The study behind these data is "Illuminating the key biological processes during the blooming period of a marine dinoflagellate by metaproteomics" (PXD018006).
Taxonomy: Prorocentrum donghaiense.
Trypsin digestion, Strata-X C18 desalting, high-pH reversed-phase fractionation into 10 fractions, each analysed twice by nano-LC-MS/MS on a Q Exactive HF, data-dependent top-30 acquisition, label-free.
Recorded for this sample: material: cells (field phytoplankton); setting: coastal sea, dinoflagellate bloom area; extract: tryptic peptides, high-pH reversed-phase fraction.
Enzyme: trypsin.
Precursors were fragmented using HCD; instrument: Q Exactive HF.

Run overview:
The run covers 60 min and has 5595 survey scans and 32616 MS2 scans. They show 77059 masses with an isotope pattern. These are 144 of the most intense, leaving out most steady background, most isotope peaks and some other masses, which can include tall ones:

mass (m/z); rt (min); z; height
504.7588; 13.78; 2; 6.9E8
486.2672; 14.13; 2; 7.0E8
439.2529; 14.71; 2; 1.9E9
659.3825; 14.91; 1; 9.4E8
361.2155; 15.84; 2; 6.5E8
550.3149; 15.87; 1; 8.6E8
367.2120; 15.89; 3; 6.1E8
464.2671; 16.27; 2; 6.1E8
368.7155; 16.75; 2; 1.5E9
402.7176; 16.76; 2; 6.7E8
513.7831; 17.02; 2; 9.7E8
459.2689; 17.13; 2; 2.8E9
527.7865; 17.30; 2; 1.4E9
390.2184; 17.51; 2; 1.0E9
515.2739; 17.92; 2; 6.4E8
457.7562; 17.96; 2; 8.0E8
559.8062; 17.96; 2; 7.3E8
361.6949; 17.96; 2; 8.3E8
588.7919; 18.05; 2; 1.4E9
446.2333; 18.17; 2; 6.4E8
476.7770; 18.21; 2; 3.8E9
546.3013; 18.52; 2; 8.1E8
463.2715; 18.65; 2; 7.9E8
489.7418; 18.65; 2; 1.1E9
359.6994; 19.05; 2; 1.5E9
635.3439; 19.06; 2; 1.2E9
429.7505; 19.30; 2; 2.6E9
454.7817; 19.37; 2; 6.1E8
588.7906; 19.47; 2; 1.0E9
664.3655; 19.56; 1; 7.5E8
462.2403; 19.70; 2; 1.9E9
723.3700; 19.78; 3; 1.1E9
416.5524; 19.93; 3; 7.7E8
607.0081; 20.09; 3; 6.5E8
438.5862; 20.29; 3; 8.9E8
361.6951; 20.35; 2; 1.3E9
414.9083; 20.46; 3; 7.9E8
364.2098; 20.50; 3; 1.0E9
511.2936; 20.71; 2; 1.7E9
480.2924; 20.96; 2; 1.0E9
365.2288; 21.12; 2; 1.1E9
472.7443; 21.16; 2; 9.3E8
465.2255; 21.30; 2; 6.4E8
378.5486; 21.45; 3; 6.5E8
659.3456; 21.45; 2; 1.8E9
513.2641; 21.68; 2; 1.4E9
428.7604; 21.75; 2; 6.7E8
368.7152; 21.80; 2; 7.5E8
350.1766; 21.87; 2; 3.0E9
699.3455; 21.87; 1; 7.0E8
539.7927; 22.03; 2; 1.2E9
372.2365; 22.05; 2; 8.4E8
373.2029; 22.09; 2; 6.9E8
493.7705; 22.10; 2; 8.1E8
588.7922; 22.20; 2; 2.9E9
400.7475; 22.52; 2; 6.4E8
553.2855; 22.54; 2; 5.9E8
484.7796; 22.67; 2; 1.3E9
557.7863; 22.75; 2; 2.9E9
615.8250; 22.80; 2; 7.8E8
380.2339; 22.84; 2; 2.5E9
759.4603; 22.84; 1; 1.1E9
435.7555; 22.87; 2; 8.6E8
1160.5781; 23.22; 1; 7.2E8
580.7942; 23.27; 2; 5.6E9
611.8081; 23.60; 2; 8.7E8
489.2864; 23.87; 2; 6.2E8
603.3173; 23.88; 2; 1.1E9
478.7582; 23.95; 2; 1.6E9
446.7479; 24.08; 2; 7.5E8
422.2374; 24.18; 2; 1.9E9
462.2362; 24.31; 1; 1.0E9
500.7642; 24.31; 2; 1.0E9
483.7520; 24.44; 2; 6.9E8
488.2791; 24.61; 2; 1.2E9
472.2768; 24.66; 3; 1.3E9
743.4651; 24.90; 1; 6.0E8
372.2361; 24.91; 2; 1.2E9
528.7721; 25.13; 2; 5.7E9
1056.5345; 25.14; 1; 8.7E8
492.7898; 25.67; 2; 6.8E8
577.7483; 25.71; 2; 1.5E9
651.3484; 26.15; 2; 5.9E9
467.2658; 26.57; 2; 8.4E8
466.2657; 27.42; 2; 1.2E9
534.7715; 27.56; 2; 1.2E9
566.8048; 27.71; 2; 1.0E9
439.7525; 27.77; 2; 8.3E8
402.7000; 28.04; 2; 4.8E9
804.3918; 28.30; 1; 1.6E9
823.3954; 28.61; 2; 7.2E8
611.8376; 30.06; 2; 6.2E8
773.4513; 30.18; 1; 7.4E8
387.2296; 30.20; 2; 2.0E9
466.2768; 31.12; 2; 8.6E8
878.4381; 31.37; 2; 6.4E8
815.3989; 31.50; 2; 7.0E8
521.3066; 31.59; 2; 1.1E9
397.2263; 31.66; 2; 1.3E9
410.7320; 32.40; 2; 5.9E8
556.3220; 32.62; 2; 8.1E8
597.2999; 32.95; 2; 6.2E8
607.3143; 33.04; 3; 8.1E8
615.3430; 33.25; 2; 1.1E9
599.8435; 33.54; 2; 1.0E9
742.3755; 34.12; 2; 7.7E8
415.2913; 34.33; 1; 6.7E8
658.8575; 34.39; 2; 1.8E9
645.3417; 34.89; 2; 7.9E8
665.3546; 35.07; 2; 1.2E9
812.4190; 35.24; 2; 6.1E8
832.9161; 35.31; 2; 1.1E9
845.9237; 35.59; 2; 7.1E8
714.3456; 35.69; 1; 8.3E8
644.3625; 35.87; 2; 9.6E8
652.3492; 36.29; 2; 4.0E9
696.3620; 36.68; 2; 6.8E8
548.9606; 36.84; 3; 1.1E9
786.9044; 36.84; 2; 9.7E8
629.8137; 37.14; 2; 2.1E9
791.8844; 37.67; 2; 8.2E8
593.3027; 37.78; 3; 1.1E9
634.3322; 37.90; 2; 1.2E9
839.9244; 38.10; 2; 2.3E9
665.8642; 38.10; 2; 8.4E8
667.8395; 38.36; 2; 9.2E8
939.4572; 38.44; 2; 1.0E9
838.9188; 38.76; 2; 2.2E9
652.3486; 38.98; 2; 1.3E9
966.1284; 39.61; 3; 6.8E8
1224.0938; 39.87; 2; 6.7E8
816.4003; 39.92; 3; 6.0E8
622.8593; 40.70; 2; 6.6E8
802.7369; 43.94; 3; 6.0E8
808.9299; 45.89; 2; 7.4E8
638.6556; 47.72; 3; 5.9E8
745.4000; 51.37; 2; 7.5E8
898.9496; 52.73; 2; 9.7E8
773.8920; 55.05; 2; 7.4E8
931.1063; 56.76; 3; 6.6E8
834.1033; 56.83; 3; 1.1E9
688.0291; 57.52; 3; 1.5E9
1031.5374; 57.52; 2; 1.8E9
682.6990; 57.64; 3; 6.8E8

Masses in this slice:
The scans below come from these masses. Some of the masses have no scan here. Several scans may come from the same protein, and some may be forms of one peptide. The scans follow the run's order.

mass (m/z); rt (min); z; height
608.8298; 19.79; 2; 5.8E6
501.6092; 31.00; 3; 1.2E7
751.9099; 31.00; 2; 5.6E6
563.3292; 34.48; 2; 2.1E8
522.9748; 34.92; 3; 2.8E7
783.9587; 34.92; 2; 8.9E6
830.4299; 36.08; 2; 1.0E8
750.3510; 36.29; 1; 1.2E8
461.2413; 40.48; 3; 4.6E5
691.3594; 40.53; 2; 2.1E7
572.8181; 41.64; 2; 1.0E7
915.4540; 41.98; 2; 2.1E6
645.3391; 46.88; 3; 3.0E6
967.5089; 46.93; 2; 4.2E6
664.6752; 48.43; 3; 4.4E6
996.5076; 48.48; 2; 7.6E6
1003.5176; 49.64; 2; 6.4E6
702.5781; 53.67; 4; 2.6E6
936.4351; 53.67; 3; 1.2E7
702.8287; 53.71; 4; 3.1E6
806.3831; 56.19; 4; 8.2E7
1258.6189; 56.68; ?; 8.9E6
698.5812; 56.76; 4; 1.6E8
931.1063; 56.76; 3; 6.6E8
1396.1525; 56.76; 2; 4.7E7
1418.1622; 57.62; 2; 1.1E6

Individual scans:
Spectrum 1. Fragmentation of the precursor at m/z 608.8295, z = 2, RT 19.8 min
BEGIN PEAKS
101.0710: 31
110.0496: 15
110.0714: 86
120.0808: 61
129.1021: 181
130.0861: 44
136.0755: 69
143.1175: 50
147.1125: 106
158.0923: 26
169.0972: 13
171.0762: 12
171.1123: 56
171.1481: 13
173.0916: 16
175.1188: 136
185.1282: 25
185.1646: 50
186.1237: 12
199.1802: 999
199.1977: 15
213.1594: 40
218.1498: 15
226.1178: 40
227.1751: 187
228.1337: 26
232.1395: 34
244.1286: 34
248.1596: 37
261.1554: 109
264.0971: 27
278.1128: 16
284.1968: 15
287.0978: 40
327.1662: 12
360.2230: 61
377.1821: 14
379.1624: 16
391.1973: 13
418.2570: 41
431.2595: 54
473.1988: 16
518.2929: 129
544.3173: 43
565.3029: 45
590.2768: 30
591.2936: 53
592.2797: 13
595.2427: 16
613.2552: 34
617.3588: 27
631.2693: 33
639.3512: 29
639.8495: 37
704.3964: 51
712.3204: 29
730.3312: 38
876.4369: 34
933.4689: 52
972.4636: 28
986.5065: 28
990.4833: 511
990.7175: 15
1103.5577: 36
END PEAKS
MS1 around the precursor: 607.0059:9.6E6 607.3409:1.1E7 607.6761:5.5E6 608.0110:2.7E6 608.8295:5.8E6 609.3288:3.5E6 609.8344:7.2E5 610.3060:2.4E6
First choice: IIGGGDSVSAVNK - secure, 99%
From: Phosphoglycerate kinase (PCOR1329_LOCUS83830, A0ABN9Y9N3, Prorocentrum cordatum)
Peak identities: y1 +K (147.1125); y2 +N (261.1554); y3 +V (360.2230); y4 +A (431.2595); y5 +S (518.2929); y6 +V (617.3588); y7 +S (704.3964); y9 +GD (876.4369); y10 +G (933.4689); y11 +G (990.4833); y12 +I (1103.5577); b2 +II (227.1751); b3 +G (284.1968); y1-18 (129.1021); y1-17 (130.0861); y2-17 (244.1286); y11-18 (972.4636); a2 (199.1802); int. IG-28 (143.1175); int. IG (171.1123); int. IGG (228.1337); int. GGGD (287.0978)

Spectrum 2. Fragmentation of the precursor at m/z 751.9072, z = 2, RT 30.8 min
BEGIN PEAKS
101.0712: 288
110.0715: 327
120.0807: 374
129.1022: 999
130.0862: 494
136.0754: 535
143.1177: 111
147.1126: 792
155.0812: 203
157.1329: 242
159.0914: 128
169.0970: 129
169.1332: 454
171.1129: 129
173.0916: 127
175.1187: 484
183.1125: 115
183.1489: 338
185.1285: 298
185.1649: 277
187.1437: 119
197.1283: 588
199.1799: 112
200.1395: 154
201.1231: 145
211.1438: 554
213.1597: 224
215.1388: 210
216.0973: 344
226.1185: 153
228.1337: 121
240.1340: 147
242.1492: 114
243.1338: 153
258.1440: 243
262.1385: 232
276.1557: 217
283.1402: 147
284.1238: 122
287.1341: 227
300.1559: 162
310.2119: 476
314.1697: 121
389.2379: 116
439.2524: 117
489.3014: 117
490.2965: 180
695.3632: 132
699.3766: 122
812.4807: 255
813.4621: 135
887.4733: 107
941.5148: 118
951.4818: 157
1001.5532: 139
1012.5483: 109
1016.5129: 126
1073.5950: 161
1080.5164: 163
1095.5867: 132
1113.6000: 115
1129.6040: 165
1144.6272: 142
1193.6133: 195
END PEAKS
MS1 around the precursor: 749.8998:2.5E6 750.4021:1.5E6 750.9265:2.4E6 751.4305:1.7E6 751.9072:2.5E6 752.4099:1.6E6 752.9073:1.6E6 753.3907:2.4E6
First choice: IPVIESM[+15.9949]LDKVDK - secure, 99%
From: Phosphoglycerate kinase (PCOR1329_LOCUS83830, A0ABN9Y9N3, Prorocentrum cordatum)
Peak identities: y1 +K (147.1126); y2 +D (262.1385); y4 +KV (489.3014); y8 (951.4818); y9 +E (1080.5164); y10 +I (1193.6133); y12^2 +PV (695.3632); b2 +IP (211.1438); b3 +V (310.2119); y1-18 (129.1022); y1-17 (130.0862); y10-64 (1129.6040); a2 (183.1489); int. PVIE (439.2524)

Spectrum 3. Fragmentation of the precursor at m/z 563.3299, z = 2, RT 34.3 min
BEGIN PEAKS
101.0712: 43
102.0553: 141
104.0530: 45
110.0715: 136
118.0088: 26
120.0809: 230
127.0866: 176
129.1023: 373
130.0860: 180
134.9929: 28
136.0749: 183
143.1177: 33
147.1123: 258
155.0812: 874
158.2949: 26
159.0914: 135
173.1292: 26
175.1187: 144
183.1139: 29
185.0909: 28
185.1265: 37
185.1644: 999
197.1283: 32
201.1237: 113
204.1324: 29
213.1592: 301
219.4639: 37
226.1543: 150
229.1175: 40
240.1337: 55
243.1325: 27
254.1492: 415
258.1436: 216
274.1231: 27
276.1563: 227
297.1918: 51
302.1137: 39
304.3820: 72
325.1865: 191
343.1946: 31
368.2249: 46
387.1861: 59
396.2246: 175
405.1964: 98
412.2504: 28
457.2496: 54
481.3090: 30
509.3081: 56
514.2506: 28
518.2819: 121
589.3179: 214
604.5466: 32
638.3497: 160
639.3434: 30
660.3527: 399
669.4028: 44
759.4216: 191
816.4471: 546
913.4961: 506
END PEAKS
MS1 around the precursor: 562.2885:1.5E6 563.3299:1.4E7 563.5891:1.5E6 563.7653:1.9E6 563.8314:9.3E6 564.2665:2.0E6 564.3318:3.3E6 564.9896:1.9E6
First choice: not identified

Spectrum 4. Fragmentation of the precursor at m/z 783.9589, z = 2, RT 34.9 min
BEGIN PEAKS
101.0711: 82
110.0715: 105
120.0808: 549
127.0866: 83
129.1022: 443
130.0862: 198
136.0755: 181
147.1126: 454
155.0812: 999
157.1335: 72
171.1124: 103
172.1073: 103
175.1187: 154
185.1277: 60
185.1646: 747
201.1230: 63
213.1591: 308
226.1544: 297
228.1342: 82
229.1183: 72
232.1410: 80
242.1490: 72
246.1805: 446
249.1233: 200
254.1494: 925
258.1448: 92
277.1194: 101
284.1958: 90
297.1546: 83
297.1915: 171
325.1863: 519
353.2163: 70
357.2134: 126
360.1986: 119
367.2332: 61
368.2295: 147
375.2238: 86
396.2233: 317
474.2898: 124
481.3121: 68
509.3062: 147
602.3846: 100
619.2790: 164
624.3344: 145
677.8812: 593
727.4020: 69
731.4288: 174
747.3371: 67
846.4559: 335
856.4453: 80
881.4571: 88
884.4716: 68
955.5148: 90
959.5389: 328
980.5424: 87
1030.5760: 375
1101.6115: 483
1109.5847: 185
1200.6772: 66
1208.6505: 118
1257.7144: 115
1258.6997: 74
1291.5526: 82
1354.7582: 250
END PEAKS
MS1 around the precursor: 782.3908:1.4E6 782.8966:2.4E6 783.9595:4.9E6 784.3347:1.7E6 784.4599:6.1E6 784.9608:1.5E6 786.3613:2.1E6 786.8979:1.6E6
First choice: VLPGVAALDEKVEVK - secure, 99%
From: a variant or close relative of Phosphoglycerate kinase (PCOR1329_LOCUS83830, A0ABN9Y9N3, Prorocentrum cordatum)
Peak identities: y1 +K (147.1126); y2 +V (246.1805); y3 +E (375.2238); y4 +V (474.2898); y5 +K (602.3846); y6 +E (731.4288); y7 +D (846.4559); y8 +L (959.5389); y9 +A (1030.5760); y10 +A (1101.6115); y11 +V (1200.6772); y13 +PG (1354.7582); y13^2 (677.8812); b2 +VL (213.1591); b4 +PG (367.2332); y1-18 (129.1022); y1-17 (130.0862); y3-18 (357.2134); a2 (185.1646); int. PG-28 (127.0866); int. PG (155.0812); int. AL-28 (157.1335); int. VA (171.1124); int. AL (185.1277); int. LD-28 (201.1230); int. GVA (228.1342); int. LD (229.1183); int. VAA (242.1490); int. PGV (254.1494); int. EK (258.1448); int. PGVA (325.1863); int. PGVAA (396.2233); int. PGVAAL (509.3062)

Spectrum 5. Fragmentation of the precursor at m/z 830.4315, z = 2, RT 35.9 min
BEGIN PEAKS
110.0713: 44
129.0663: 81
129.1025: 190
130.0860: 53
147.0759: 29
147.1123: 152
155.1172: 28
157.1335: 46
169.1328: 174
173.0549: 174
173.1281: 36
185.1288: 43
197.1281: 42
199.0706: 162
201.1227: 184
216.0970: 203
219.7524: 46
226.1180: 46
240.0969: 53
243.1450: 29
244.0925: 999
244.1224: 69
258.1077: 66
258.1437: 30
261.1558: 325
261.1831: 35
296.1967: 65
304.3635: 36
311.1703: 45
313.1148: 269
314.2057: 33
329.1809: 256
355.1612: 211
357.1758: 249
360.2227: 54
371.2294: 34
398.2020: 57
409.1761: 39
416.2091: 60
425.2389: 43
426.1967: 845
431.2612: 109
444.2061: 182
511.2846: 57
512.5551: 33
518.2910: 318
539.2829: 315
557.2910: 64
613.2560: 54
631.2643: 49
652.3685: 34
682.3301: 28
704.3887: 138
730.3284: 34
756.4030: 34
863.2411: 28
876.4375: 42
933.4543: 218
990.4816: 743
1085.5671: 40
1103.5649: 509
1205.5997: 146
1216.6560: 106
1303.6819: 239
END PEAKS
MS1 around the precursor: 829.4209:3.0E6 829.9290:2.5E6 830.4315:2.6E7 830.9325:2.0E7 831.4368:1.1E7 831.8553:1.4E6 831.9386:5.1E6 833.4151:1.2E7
Compared with scan 1, this peptide measures about 443.20 Da heavier. Shared peaks include scan 1's y3, y4, y5, y7, y9, y10, y11 and y12.
First choice: N[+0.9840]GAISIIGGGDSVSAVNK - secure, 99%
From: Phosphoglycerate kinase (PCOR1329_LOCUS83830, A0ABN9Y9N3, Prorocentrum cordatum)
Peak identities: y1 +K (147.1123); y2 +N (261.1558); y3 +V (360.2227); y4 +A (431.2612); y5 +S (518.2910); y7 +SV (704.3887); y9 +GD (876.4375); y10 +G (933.4543); y11 +G (990.4816); y12 +I (1103.5649); y13 +I (1216.6560); y14 +S (1303.6819); b2 +N[+0.9840]G (173.0549); b3 +A (244.0925); b4 +I (357.1758); b5 +S (444.2061); b6 +I (557.2910); y1-18 (129.1025); y1-17 (130.0860); y2-18 (243.1450); b5-18 (426.1967); b6-18 (539.2829); b7-18 (652.3685); a3 (216.0970); a4 (329.1809); a5 (416.2091); int. GA (129.0663); int. AI-28 (157.1335); int. IS-28 (173.1281); int. AI (185.1288); int. IS (201.1227); int. VSA (258.1437); int. ISI-18 (296.1967); int. ISI (314.2057); int. SIIG (371.2294)

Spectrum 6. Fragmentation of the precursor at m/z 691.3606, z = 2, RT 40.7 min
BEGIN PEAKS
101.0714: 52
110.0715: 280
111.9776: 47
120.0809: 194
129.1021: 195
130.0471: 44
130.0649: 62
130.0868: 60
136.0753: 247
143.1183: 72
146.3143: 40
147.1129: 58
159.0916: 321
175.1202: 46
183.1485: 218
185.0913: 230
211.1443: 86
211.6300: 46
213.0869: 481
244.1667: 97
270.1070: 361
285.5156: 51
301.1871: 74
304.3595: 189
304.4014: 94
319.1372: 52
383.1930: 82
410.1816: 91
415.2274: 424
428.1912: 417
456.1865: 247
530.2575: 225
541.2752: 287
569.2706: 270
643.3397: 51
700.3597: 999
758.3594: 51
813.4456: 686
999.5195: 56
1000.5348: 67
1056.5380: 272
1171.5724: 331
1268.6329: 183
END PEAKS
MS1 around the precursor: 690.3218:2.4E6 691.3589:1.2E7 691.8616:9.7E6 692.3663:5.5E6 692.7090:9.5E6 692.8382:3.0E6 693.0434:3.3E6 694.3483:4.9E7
First choice: IPDGWLGLDNGPK - secure, 99%
From: Phosphoglycerate kinase (PCOR1329_LOCUS83830, A0ABN9Y9N3, Prorocentrum cordatum)
Peak identities: y1 +K (147.1129); y2 +P (244.1667); y3 +G (301.1871); y4 +N (415.2274); y5 +D (530.2575); y6 +L (643.3397); y7 +G (700.3597); y8 +L (813.4456); y9 +W (999.5195); y10 +G (1056.5380); y11 +D (1171.5724); y12 +P (1268.6329); b2 +IP (211.1443); b4 +DG (383.1930); b5 +W (569.2706); y1-18 (129.1021); y1-17 (130.0868); a2 (183.1485); a5 (541.2752); int. PD-28 (185.0913); int. PD (213.0869); int. PDG (270.1070); int. PDGW (456.1865); imm W (159.0916)

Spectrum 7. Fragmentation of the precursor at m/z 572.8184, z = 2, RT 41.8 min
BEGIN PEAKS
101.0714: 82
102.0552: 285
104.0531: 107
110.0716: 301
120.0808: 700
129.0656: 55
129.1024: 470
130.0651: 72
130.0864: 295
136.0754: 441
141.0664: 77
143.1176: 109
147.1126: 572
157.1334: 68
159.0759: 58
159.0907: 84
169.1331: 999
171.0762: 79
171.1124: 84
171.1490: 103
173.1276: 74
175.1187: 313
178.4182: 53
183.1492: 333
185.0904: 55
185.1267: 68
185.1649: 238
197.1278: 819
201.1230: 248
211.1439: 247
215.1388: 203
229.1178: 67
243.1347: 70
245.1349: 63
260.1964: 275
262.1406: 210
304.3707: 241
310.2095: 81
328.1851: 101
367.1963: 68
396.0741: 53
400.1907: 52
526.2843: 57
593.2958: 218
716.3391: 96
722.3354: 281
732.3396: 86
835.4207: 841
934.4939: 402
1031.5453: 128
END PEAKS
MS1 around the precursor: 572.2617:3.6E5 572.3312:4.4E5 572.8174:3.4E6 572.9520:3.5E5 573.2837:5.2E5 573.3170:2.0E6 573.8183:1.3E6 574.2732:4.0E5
Against scan 2, the neutral mass is about 358.18 Da lighter. The peaks in common include scan 2's b2, b3, y1 and y2. Moved by the same mass: that scan's y8 to 593.2958 (y5 here), y9 to 722.3354 (y6 here), y10 to 835.4207 (y7 here).
First choice: IPVIESMLDK - secure, 99%
From: Phosphoglycerate kinase (PCOR1329_LOCUS83830, A0ABN9Y9N3, Prorocentrum cordatum)
Peak identities: y1 +K (147.1126); y2 +D (262.1406); y5 +SML (593.2958); y6 +E (722.3354); y7 +I (835.4207); y8 +V (934.4939); y9 +P (1031.5453); b2 +IP (211.1439); b3 +V (310.2095); y1-18 (129.1024); y1-17 (130.0864); a2 (183.1492); int. PVIES (526.2843); imm E (102.0552); imm M (104.0531)

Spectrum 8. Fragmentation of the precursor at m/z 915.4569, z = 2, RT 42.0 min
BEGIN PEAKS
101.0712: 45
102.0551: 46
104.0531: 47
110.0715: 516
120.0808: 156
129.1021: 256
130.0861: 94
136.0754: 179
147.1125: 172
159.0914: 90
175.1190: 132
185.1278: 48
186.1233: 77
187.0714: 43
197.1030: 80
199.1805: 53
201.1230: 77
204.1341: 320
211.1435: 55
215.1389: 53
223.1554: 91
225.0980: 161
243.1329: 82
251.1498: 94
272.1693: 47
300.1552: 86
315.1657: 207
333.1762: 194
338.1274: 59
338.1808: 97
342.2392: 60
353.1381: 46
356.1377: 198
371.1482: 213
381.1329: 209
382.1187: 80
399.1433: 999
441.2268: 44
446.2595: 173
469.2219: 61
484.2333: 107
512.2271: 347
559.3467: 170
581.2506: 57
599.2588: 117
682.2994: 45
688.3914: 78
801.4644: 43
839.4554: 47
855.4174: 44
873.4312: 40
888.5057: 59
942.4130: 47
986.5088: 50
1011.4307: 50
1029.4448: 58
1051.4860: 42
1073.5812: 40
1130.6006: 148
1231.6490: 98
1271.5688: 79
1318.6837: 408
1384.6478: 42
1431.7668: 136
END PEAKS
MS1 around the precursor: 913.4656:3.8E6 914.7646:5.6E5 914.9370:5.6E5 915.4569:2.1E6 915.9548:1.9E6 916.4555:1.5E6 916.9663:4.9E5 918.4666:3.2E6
First choice: [+43.0058]-MSHISTGGGASLELLEGK - probable, 85%
From: Phosphoglycerate kinase (PCOR1329_LOCUS83830, A0ABN9Y9N3, Prorocentrum cordatum)
Peak identities: y1 +K (147.1125); y2 +G (204.1341); y3 +E (333.1762); y4 +L (446.2595); y5 +L (559.3467); y6 +E (688.3914); y7 +L (801.4644); y8 +S (888.5057); y11 +GGA (1073.5812); y12 +G (1130.6006); y13 +T (1231.6490); y14 +S (1318.6837); y15 +I (1431.7668); b3 +[+43.0058]-MSH (399.1433); b4 +I (512.2271); b5 +S (599.2588); b10 (942.4130); b11 +S (1029.4448); b13 +LE (1271.5688); b14 +L (1384.6478); y1-18 (129.1021); y1-17 (130.0861); y2-18 (186.1233); y3-18 (315.1657); b3-18 (381.1329); b5-18 (581.2506); b6-18 (682.2994); b11-18 (1011.4307); a3 (371.1482); a4 (484.2333); int. EG (187.0714); int. SH-28 (197.1030); int. IS (201.1230); int. LE-28 (215.1389); int. HI-28 (223.1554); int. SH (225.0980); int. LE (243.1329); int. HI (251.1498); int. LEG (300.1552); int. SHI (338.1808); imm E (102.0551); imm M (104.0531); imm H (110.0715)

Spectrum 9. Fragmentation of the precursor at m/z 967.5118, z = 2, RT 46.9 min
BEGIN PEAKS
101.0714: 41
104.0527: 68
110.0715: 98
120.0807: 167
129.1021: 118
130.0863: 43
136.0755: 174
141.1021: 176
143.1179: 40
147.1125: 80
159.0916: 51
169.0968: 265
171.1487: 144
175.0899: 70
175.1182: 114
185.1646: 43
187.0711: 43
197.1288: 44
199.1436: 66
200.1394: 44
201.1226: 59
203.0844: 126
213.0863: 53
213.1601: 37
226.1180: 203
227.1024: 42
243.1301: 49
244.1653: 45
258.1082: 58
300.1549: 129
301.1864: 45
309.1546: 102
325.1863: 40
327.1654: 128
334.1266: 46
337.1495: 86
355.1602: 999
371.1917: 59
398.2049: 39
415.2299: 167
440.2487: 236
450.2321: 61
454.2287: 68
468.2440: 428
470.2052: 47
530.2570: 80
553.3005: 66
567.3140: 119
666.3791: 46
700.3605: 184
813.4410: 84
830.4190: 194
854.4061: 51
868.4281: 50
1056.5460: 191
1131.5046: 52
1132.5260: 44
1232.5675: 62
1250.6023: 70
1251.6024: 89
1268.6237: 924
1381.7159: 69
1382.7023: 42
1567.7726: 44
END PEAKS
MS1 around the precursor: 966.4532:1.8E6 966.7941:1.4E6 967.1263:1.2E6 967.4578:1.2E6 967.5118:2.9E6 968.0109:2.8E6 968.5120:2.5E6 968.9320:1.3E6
Compared with scan 6, the neutral mass is about 552.30 Da heavier. Shared peaks include that scan's y2, y3, y4, y5, y7, y8, y10 and y12.
First choice: VVPADAIPDGWLGLDNGPK - probable, 90%
From: Phosphoglycerate kinase (PCOR1329_LOCUS83830, A0ABN9Y9N3, Prorocentrum cordatum)
Peak identities: y1 +K (147.1125); y2 +P (244.1653); y3 +G (301.1864); y4 +N (415.2299); y5 +D (530.2570); y7 +GL (700.3605); y8 +L (813.4410); y10 +GW (1056.5460); y12 +PD (1268.6237); y13 +I (1381.7159); y15 +DA (1567.7726); y17^2 +PA (868.4281); b2 +VV (199.1436); b6 (553.3005); b7 +I (666.3791); y1-18 (129.1021); y1-17 (130.0863); y4-17 (398.2049); y12-18 (1250.6023); y12-17 (1251.6024); a2 (171.1487); int. ADA (258.1082); int. DAI (300.1549); int. PADA (355.1602); int. ADAI (371.1917); int. PADAI (468.2440); imm W (159.0916)

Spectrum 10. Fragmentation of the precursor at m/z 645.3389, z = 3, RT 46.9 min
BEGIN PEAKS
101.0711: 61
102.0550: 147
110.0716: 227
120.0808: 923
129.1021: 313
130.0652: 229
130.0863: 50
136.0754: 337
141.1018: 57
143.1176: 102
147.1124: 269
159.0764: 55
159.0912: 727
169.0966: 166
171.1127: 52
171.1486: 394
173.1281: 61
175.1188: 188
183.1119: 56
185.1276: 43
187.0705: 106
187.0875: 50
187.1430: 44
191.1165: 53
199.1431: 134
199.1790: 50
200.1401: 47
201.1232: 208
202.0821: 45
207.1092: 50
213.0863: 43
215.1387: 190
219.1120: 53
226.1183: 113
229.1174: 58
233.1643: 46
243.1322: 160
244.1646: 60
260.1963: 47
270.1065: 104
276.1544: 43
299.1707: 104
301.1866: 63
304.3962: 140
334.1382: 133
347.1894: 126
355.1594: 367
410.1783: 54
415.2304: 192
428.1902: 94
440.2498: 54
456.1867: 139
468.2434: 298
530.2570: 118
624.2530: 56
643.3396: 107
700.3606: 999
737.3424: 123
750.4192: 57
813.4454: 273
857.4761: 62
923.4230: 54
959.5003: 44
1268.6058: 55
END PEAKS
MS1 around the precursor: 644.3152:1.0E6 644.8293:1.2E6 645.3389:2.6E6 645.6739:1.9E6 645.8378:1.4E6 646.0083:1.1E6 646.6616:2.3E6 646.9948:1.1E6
The same neutral mass as scan 9, in a different charge state and at about the same time. Recurring here: scan 9's b2, y1, y2, y3, y4, y5, y7 and y8.
First choice: VVPADAIPDGWLGLDNGPK - secure, 99%
From: Phosphoglycerate kinase (PCOR1329_LOCUS83830, A0ABN9Y9N3, Prorocentrum cordatum)
Peak identities: y1 +K (147.1124); y2 +P (244.1646); y3 +G (301.1866); y4 +N (415.2304); y5 +D (530.2570); y6 +L (643.3396); y7 +G (700.3606); y8 +L (813.4454); b2 +VV (199.1431); y1-18 (129.1021); y1-17 (130.0863); a2 (171.1486); int. PDG (270.1065); int. PADA (355.1594); int. PDGW (456.1867); int. PADAI (468.2434); imm W (159.0912)

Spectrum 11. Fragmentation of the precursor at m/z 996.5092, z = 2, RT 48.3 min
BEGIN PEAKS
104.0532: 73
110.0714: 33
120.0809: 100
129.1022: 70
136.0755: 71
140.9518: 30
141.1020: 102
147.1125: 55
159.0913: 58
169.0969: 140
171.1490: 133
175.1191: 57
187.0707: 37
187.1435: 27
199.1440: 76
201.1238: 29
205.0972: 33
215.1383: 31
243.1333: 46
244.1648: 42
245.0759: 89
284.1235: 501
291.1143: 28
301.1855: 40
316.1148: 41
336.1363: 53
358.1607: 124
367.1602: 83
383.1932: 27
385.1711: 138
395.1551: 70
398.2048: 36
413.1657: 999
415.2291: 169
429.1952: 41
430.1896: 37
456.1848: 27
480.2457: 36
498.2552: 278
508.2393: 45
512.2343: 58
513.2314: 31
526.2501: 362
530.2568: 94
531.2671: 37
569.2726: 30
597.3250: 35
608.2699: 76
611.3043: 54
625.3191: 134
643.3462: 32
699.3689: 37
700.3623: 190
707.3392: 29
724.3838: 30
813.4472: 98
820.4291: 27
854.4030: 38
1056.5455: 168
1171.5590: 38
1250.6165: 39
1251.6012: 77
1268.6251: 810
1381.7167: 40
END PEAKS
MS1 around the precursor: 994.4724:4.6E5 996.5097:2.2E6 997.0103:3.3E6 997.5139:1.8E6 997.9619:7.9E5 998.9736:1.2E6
First choice: no peptide assigned

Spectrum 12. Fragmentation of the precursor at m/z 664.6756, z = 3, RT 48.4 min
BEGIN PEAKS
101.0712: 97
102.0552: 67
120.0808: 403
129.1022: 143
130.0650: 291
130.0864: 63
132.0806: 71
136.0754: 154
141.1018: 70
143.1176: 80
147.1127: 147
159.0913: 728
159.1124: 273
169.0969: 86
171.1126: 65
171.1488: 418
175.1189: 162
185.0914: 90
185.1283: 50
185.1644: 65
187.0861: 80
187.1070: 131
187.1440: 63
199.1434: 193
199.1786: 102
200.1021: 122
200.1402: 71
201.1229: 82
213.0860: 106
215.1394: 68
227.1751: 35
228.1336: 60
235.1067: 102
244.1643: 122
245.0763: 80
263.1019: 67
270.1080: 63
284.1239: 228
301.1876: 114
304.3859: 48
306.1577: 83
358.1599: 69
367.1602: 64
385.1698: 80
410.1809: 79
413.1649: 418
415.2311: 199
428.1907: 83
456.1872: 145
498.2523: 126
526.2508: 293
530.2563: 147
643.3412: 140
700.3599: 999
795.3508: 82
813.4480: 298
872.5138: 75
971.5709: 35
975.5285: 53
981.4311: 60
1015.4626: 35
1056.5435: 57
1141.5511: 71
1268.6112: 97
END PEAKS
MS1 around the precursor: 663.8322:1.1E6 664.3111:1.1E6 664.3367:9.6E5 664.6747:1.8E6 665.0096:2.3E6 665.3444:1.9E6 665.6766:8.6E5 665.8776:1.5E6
Compared with scan 6, this peptide measures about 610.30 Da heavier. The peaks in common include scan 6's y3, y4, y5, y6, y7, y8, y10 and y12.
First choice: VVPADQ[+0.9840]IPDGWLGLDNGPK - uncertain, 55%; else VVPADQIPDGWLGLDNGPK as its M+1 isotope - outside chance, 30%
Deamidation and a 13C precursor both add about 1 Da.
From: a variant or close relative of Phosphoglycerate kinase (PCOR1329_LOCUS83830, A0ABN9Y9N3, Prorocentrum cordatum)
Peak identities, taking the likeliest candidate: y1 +K (147.1127); y2 +P (244.1643); y3 +G (301.1876); y4 +N (415.2311); y5 +D (530.2563); y6 +L (643.3412); y7 +G (700.3599); y8 +L (813.4480); y10 +GW (1056.5435); y12 +PD (1268.6112); b2 +VV (199.1434); y1-18 (129.1022); y1-17 (130.0864); a2 (171.1488); int. PA-28 (141.1018); int. LG-28 (143.1176); int. PA (169.0969); int. LG (171.1126); int. PD-28 (185.0914); int. PD (213.0860); int. DQ[+0.9840] (245.0763); int. PDG (270.1080); int. PAD (284.1239); int. DQ[+0.9840]I (358.1599); int. PADQ[+0.9840] (413.1649); int. PDGW (456.1872); int. PADQ[+0.9840]I (526.2508); imm W (159.0913)

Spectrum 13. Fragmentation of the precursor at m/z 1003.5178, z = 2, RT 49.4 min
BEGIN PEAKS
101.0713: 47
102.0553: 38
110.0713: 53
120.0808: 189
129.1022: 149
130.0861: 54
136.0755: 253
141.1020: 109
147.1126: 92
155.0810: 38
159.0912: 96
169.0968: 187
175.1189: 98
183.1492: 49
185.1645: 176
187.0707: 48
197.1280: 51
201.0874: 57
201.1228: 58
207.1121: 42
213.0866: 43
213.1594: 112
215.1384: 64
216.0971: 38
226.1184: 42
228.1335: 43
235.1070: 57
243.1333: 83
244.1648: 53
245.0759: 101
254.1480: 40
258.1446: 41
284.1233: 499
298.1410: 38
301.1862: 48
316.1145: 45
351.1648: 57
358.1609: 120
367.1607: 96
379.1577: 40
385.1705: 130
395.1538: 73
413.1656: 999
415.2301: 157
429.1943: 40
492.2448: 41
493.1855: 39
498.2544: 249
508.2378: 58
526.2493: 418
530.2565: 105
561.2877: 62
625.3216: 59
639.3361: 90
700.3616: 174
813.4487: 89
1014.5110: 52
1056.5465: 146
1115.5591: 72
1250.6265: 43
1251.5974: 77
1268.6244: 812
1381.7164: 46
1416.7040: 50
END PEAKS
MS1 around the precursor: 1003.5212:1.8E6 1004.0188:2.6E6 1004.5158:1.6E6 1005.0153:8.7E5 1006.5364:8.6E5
First choice: no peptide assigned

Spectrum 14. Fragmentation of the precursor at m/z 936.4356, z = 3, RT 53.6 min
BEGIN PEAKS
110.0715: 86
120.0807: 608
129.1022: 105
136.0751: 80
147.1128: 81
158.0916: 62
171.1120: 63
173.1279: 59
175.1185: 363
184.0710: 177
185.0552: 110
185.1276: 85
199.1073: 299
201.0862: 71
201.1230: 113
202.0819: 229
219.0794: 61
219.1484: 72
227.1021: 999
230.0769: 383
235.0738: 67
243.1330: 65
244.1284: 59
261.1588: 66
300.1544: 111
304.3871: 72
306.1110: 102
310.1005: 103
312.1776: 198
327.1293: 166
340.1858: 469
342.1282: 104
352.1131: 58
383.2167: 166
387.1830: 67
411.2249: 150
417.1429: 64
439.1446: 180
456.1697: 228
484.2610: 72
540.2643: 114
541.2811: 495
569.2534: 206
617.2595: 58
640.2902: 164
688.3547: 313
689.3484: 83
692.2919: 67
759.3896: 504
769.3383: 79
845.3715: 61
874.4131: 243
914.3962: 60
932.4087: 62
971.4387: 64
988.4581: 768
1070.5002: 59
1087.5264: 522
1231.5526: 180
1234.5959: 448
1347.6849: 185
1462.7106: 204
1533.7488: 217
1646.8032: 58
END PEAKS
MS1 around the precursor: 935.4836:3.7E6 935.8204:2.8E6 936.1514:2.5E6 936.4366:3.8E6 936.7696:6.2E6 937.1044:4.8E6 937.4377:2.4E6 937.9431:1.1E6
First choice: NDPELAESM[+15.9949]ASLADLFVNDAFGTAHR - secure, 99%
From: Phosphoglycerate kinase (PCOR1329_LOCUS83830, A0ABN9Y9N3, Prorocentrum cordatum)
Peak identities: y1 +R (175.1185); y2 +H (312.1776); y3 +A (383.2167); y4 +T (484.2610); y5 +G (541.2811); y6 +F (688.3547); y7 +A (759.3896); y8 +D (874.4131); y9 +N (988.4581); y10 +V (1087.5264); y11 +F (1234.5959); y12 +L (1347.6849); y13 +D (1462.7106); y14 +A (1533.7488); y15 +L (1646.8032); b2 +ND (230.0769); b3 +P (327.1293); b4 +E (456.1697); b5 +L (569.2534); b6 +A (640.2902); b7 +E (769.3383); y1-17 (158.0916); y9-17 (971.4387); y10-17 (1070.5002); b3-17 (310.1005); b4-17 (439.1446); a2 (202.0819); int. SL-28 (173.1279); int. LA (185.1276); int. PE-28 (199.1073); int. AE (201.0862); int. SL (201.1230); int. M[+15.9949]A (219.0794); int. PE (227.1021); int. SM[+15.9949] (235.0738); int. EL (243.1330); int. LF (261.1588); int. LAD (300.1544); int. SM[+15.9949]A (306.1110); int. PEL (340.1858); int. DPE (342.1282); int. PELA (411.2249); int. PELAE (540.2643); imm H (110.0715); imm F (120.0807)

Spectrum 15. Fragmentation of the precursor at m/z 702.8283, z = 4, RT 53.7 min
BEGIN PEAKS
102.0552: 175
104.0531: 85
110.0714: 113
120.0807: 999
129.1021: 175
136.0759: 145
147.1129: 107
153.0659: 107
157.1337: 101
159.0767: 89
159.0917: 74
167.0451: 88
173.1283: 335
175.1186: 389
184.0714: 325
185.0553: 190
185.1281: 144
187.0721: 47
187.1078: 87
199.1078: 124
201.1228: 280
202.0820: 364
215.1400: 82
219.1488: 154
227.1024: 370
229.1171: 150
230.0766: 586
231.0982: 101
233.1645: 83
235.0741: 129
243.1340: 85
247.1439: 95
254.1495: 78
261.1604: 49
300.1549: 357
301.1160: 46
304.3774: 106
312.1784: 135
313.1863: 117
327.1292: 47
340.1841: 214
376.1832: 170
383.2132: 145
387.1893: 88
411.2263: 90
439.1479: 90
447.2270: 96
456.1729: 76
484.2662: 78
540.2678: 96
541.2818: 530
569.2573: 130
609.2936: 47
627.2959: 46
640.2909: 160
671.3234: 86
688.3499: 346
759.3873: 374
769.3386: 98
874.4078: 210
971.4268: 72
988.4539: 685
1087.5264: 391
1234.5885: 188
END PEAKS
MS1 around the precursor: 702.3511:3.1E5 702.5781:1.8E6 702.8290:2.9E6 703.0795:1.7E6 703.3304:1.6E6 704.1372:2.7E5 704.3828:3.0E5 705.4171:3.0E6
First choice: NDPELAESM[+15.9949]ASLADLFVNDAFGTAHR as its M+1 isotope - secure, 99%
From: Phosphoglycerate kinase (PCOR1329_LOCUS83830, A0ABN9Y9N3, Prorocentrum cordatum)
Peak identities: y1 +R (175.1186); y2 +H (312.1784); y3 +A (383.2132); y4 +T (484.2662); y5 +G (541.2818); y6 +F (688.3499); y7 +A (759.3873); y8 +D (874.4078); y9 +N (988.4539); y10 +V (1087.5264); y11 +F (1234.5885); b2 +ND (230.0766); b3 +P (327.1292); b4 +E (456.1729); b5 +L (569.2573); b6 +A (640.2909); b7 +E (769.3386); y6-17 (671.3234); y9-17 (971.4268); y11-17^2 (609.2936); b4-17 (439.1479); a2 (202.0820); int. LA-28 (157.1337); int. AS (159.0767); int. SL-28 (173.1283); int. LA (185.1281); int. AD (187.0721); int. PE-28 (199.1078); int. SL (201.1228); int. EL-28 (215.1400); int. FV-28 (219.1488); int. PE (227.1024); int. DL (229.1171); int. LF-28 (233.1645); int. SM[+15.9949] (235.0741); int. EL (243.1340); int. FV (247.1439); int. LF (261.1604); int. LAD (300.1549); int. NDA (301.1160); int. PEL (340.1841); int. DLF (376.1832); int. SLAD (387.1893); int. PELA (411.2263); int. PELAE (540.2678); int. PELAES (627.2959); imm E (102.0552); imm M (104.0531); imm H (110.0714); imm F (120.0807)

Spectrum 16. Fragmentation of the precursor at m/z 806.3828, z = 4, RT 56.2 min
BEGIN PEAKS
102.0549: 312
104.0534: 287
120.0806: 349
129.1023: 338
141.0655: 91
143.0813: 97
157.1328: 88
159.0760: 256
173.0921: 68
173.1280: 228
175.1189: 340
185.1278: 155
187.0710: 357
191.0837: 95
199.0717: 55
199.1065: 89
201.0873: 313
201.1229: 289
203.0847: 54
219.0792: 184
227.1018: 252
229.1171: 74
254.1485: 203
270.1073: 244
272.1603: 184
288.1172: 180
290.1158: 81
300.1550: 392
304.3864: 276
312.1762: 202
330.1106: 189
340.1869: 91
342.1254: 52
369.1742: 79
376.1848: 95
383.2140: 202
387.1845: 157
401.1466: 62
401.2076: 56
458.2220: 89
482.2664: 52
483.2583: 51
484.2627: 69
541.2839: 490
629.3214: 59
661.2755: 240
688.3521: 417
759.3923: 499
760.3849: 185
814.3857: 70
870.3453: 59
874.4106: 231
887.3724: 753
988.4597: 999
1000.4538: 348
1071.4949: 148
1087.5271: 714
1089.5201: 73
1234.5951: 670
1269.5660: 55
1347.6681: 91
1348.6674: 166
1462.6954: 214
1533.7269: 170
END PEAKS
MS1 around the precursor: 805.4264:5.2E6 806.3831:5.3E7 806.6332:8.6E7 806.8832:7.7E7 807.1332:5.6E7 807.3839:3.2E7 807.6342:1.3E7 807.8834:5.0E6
First choice: not identified

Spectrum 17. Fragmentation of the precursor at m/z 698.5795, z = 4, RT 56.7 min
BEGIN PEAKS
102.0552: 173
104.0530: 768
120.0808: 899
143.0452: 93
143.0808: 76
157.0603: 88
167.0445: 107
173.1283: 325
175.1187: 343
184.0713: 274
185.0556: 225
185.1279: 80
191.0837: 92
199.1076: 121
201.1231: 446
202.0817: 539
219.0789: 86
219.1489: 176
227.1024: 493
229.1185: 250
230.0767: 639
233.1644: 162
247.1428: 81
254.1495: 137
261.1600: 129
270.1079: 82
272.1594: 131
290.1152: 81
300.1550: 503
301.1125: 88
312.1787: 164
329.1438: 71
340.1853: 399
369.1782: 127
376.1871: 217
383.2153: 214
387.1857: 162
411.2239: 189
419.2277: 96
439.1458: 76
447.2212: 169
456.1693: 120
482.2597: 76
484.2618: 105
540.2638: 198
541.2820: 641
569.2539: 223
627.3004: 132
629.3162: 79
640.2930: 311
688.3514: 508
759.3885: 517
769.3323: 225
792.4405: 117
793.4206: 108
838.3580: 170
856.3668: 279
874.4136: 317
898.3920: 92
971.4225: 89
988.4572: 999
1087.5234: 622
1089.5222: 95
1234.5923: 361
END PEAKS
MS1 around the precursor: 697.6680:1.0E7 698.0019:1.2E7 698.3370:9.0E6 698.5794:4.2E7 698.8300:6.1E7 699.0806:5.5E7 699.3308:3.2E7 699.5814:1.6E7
Compared with scan 14, the neutral mass is about 16.00 Da lighter. Shared peaks include scan 14's y4, y5, y6, y7, y8, y9, y10 and y11.
First choice: NDPELAESMASLADLFVNDAFGTAHR - secure, 99%
From: Phosphoglycerate kinase (PCOR1329_LOCUS83830, A0ABN9Y9N3, Prorocentrum cordatum)
Peak identities: y1 +R (175.1187); y2 +H (312.1787); y3 +A (383.2153); y4 +T (484.2618); y5 +G (541.2820); y6 +F (688.3514); y7 +A (759.3885); y8 +D (874.4136); y9 +N (988.4572); y10 +V (1087.5234); y11 +F (1234.5923); b2 +ND (230.0767); b4 +PE (456.1693); b5 +L (569.2539); b6 +A (640.2930); b7 +E (769.3323); b8 +S (856.3668); y9-17 (971.4225); b4-17 (439.1458); b8-18 (838.3580); a2 (202.0817); int. SL-28 (173.1283); int. LA (185.1279); int. SM-28 (191.0837); int. PE-28 (199.1076); int. SL (201.1231); int. SM (219.0789); int. FV-28 (219.1489); int. PE (227.1024); int. DL (229.1185); int. LF-28 (233.1644); int. FV (247.1428); int. ASL-18 (254.1495); int. LF (261.1600); int. ASL (272.1594); int. SMA (290.1152); int. LAD (300.1550); int. NDA (301.1125); int. VND (329.1438); int. PEL (340.1853); int. DLF (376.1871); int. SLAD (387.1857); int. PELA (411.2239); int. ADLF (447.2212); int. PELAE (540.2638); int. PELAES (627.3004); imm E (102.0552); imm M (104.0530); imm F (120.0808)

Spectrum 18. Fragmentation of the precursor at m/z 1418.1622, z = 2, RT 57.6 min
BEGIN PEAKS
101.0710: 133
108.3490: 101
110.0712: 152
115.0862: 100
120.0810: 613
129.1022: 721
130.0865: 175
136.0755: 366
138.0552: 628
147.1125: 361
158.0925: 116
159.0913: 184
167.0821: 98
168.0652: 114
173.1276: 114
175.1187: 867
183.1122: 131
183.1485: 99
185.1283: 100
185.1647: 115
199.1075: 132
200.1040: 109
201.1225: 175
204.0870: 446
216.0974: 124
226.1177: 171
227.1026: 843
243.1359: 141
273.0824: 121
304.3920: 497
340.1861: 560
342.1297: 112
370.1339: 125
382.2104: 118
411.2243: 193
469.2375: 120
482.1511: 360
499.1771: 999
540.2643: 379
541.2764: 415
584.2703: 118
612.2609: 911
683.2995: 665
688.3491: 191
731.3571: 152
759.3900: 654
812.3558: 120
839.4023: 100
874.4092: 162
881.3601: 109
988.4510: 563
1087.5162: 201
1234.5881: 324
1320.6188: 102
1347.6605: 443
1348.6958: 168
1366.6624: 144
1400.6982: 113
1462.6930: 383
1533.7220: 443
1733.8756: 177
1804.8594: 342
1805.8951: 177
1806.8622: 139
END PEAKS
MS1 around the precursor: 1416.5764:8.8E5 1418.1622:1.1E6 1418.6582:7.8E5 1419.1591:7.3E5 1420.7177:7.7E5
First choice: unknown

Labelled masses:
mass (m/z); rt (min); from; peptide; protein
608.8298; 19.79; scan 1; IIGGGDSVSAVNK; Phosphoglycerate kinase (A0ABN9Y9N3)
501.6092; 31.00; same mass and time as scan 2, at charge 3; IPVIESM[+15.9949]LDKVDK; Phosphoglycerate kinase (A0ABN9Y9N3)
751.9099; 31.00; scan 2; IPVIESM[+15.9949]LDKVDK; Phosphoglycerate kinase (A0ABN9Y9N3)
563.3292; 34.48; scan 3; not assigned; -
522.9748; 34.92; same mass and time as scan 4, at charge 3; VLPGVAALDEKVEVK; a variant or close relative of Phosphoglycerate kinase (A0ABN9Y9N3)
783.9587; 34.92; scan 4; VLPGVAALDEKVEVK; a variant or close relative of Phosphoglycerate kinase (A0ABN9Y9N3)
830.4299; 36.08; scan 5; N[+0.9840]GAISIIGGGDSVSAVNK; Phosphoglycerate kinase (A0ABN9Y9N3)
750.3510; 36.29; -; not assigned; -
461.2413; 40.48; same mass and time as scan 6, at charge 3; IPDGWLGLDNGPK; Phosphoglycerate kinase (A0ABN9Y9N3)
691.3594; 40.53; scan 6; IPDGWLGLDNGPK; Phosphoglycerate kinase (A0ABN9Y9N3)
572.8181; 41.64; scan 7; IPVIESMLDK; Phosphoglycerate kinase (A0ABN9Y9N3)
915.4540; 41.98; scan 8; [+43.0058]-MSHISTGGGASLELLEGK; Phosphoglycerate kinase (A0ABN9Y9N3)
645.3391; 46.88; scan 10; VVPADAIPDGWLGLDNGPK; Phosphoglycerate kinase (A0ABN9Y9N3)
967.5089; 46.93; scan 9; VVPADAIPDGWLGLDNGPK; Phosphoglycerate kinase (A0ABN9Y9N3)
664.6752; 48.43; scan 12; VVPADQ[+0.9840]IPDGWLGLDNGPK (uncertain); a variant or close relative of Phosphoglycerate kinase (A0ABN9Y9N3)
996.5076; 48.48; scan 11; not assigned; -
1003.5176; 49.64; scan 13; not assigned; -
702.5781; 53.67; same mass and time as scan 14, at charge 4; NDPELAESM[+15.9949]ASLADLFVNDAFGTAHR; Phosphoglycerate kinase (A0ABN9Y9N3)
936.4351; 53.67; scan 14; NDPELAESM[+15.9949]ASLADLFVNDAFGTAHR; Phosphoglycerate kinase (A0ABN9Y9N3)
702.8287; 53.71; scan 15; NDPELAESM[+15.9949]ASLADLFVNDAFGTAHR as its M+1 isotope; Phosphoglycerate kinase (A0ABN9Y9N3)
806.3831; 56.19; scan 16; not assigned; -
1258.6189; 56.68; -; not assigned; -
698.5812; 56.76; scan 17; NDPELAESMASLADLFVNDAFGTAHR; Phosphoglycerate kinase (A0ABN9Y9N3)
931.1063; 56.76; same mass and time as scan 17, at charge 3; NDPELAESMASLADLFVNDAFGTAHR; Phosphoglycerate kinase (A0ABN9Y9N3)
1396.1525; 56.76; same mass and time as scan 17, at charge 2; NDPELAESMASLADLFVNDAFGTAHR; Phosphoglycerate kinase (A0ABN9Y9N3)
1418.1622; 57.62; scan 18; not assigned; -

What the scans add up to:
- Scans 1, 2, 4, 5, 6, 7, 8, 9, 10, 12, 14, 15 and 17: 10 peptides of Phosphoglycerate kinase (PCOR1329_LOCUS83830, A0ABN9Y9N3, Prorocentrum cordatum) or of its close relatives.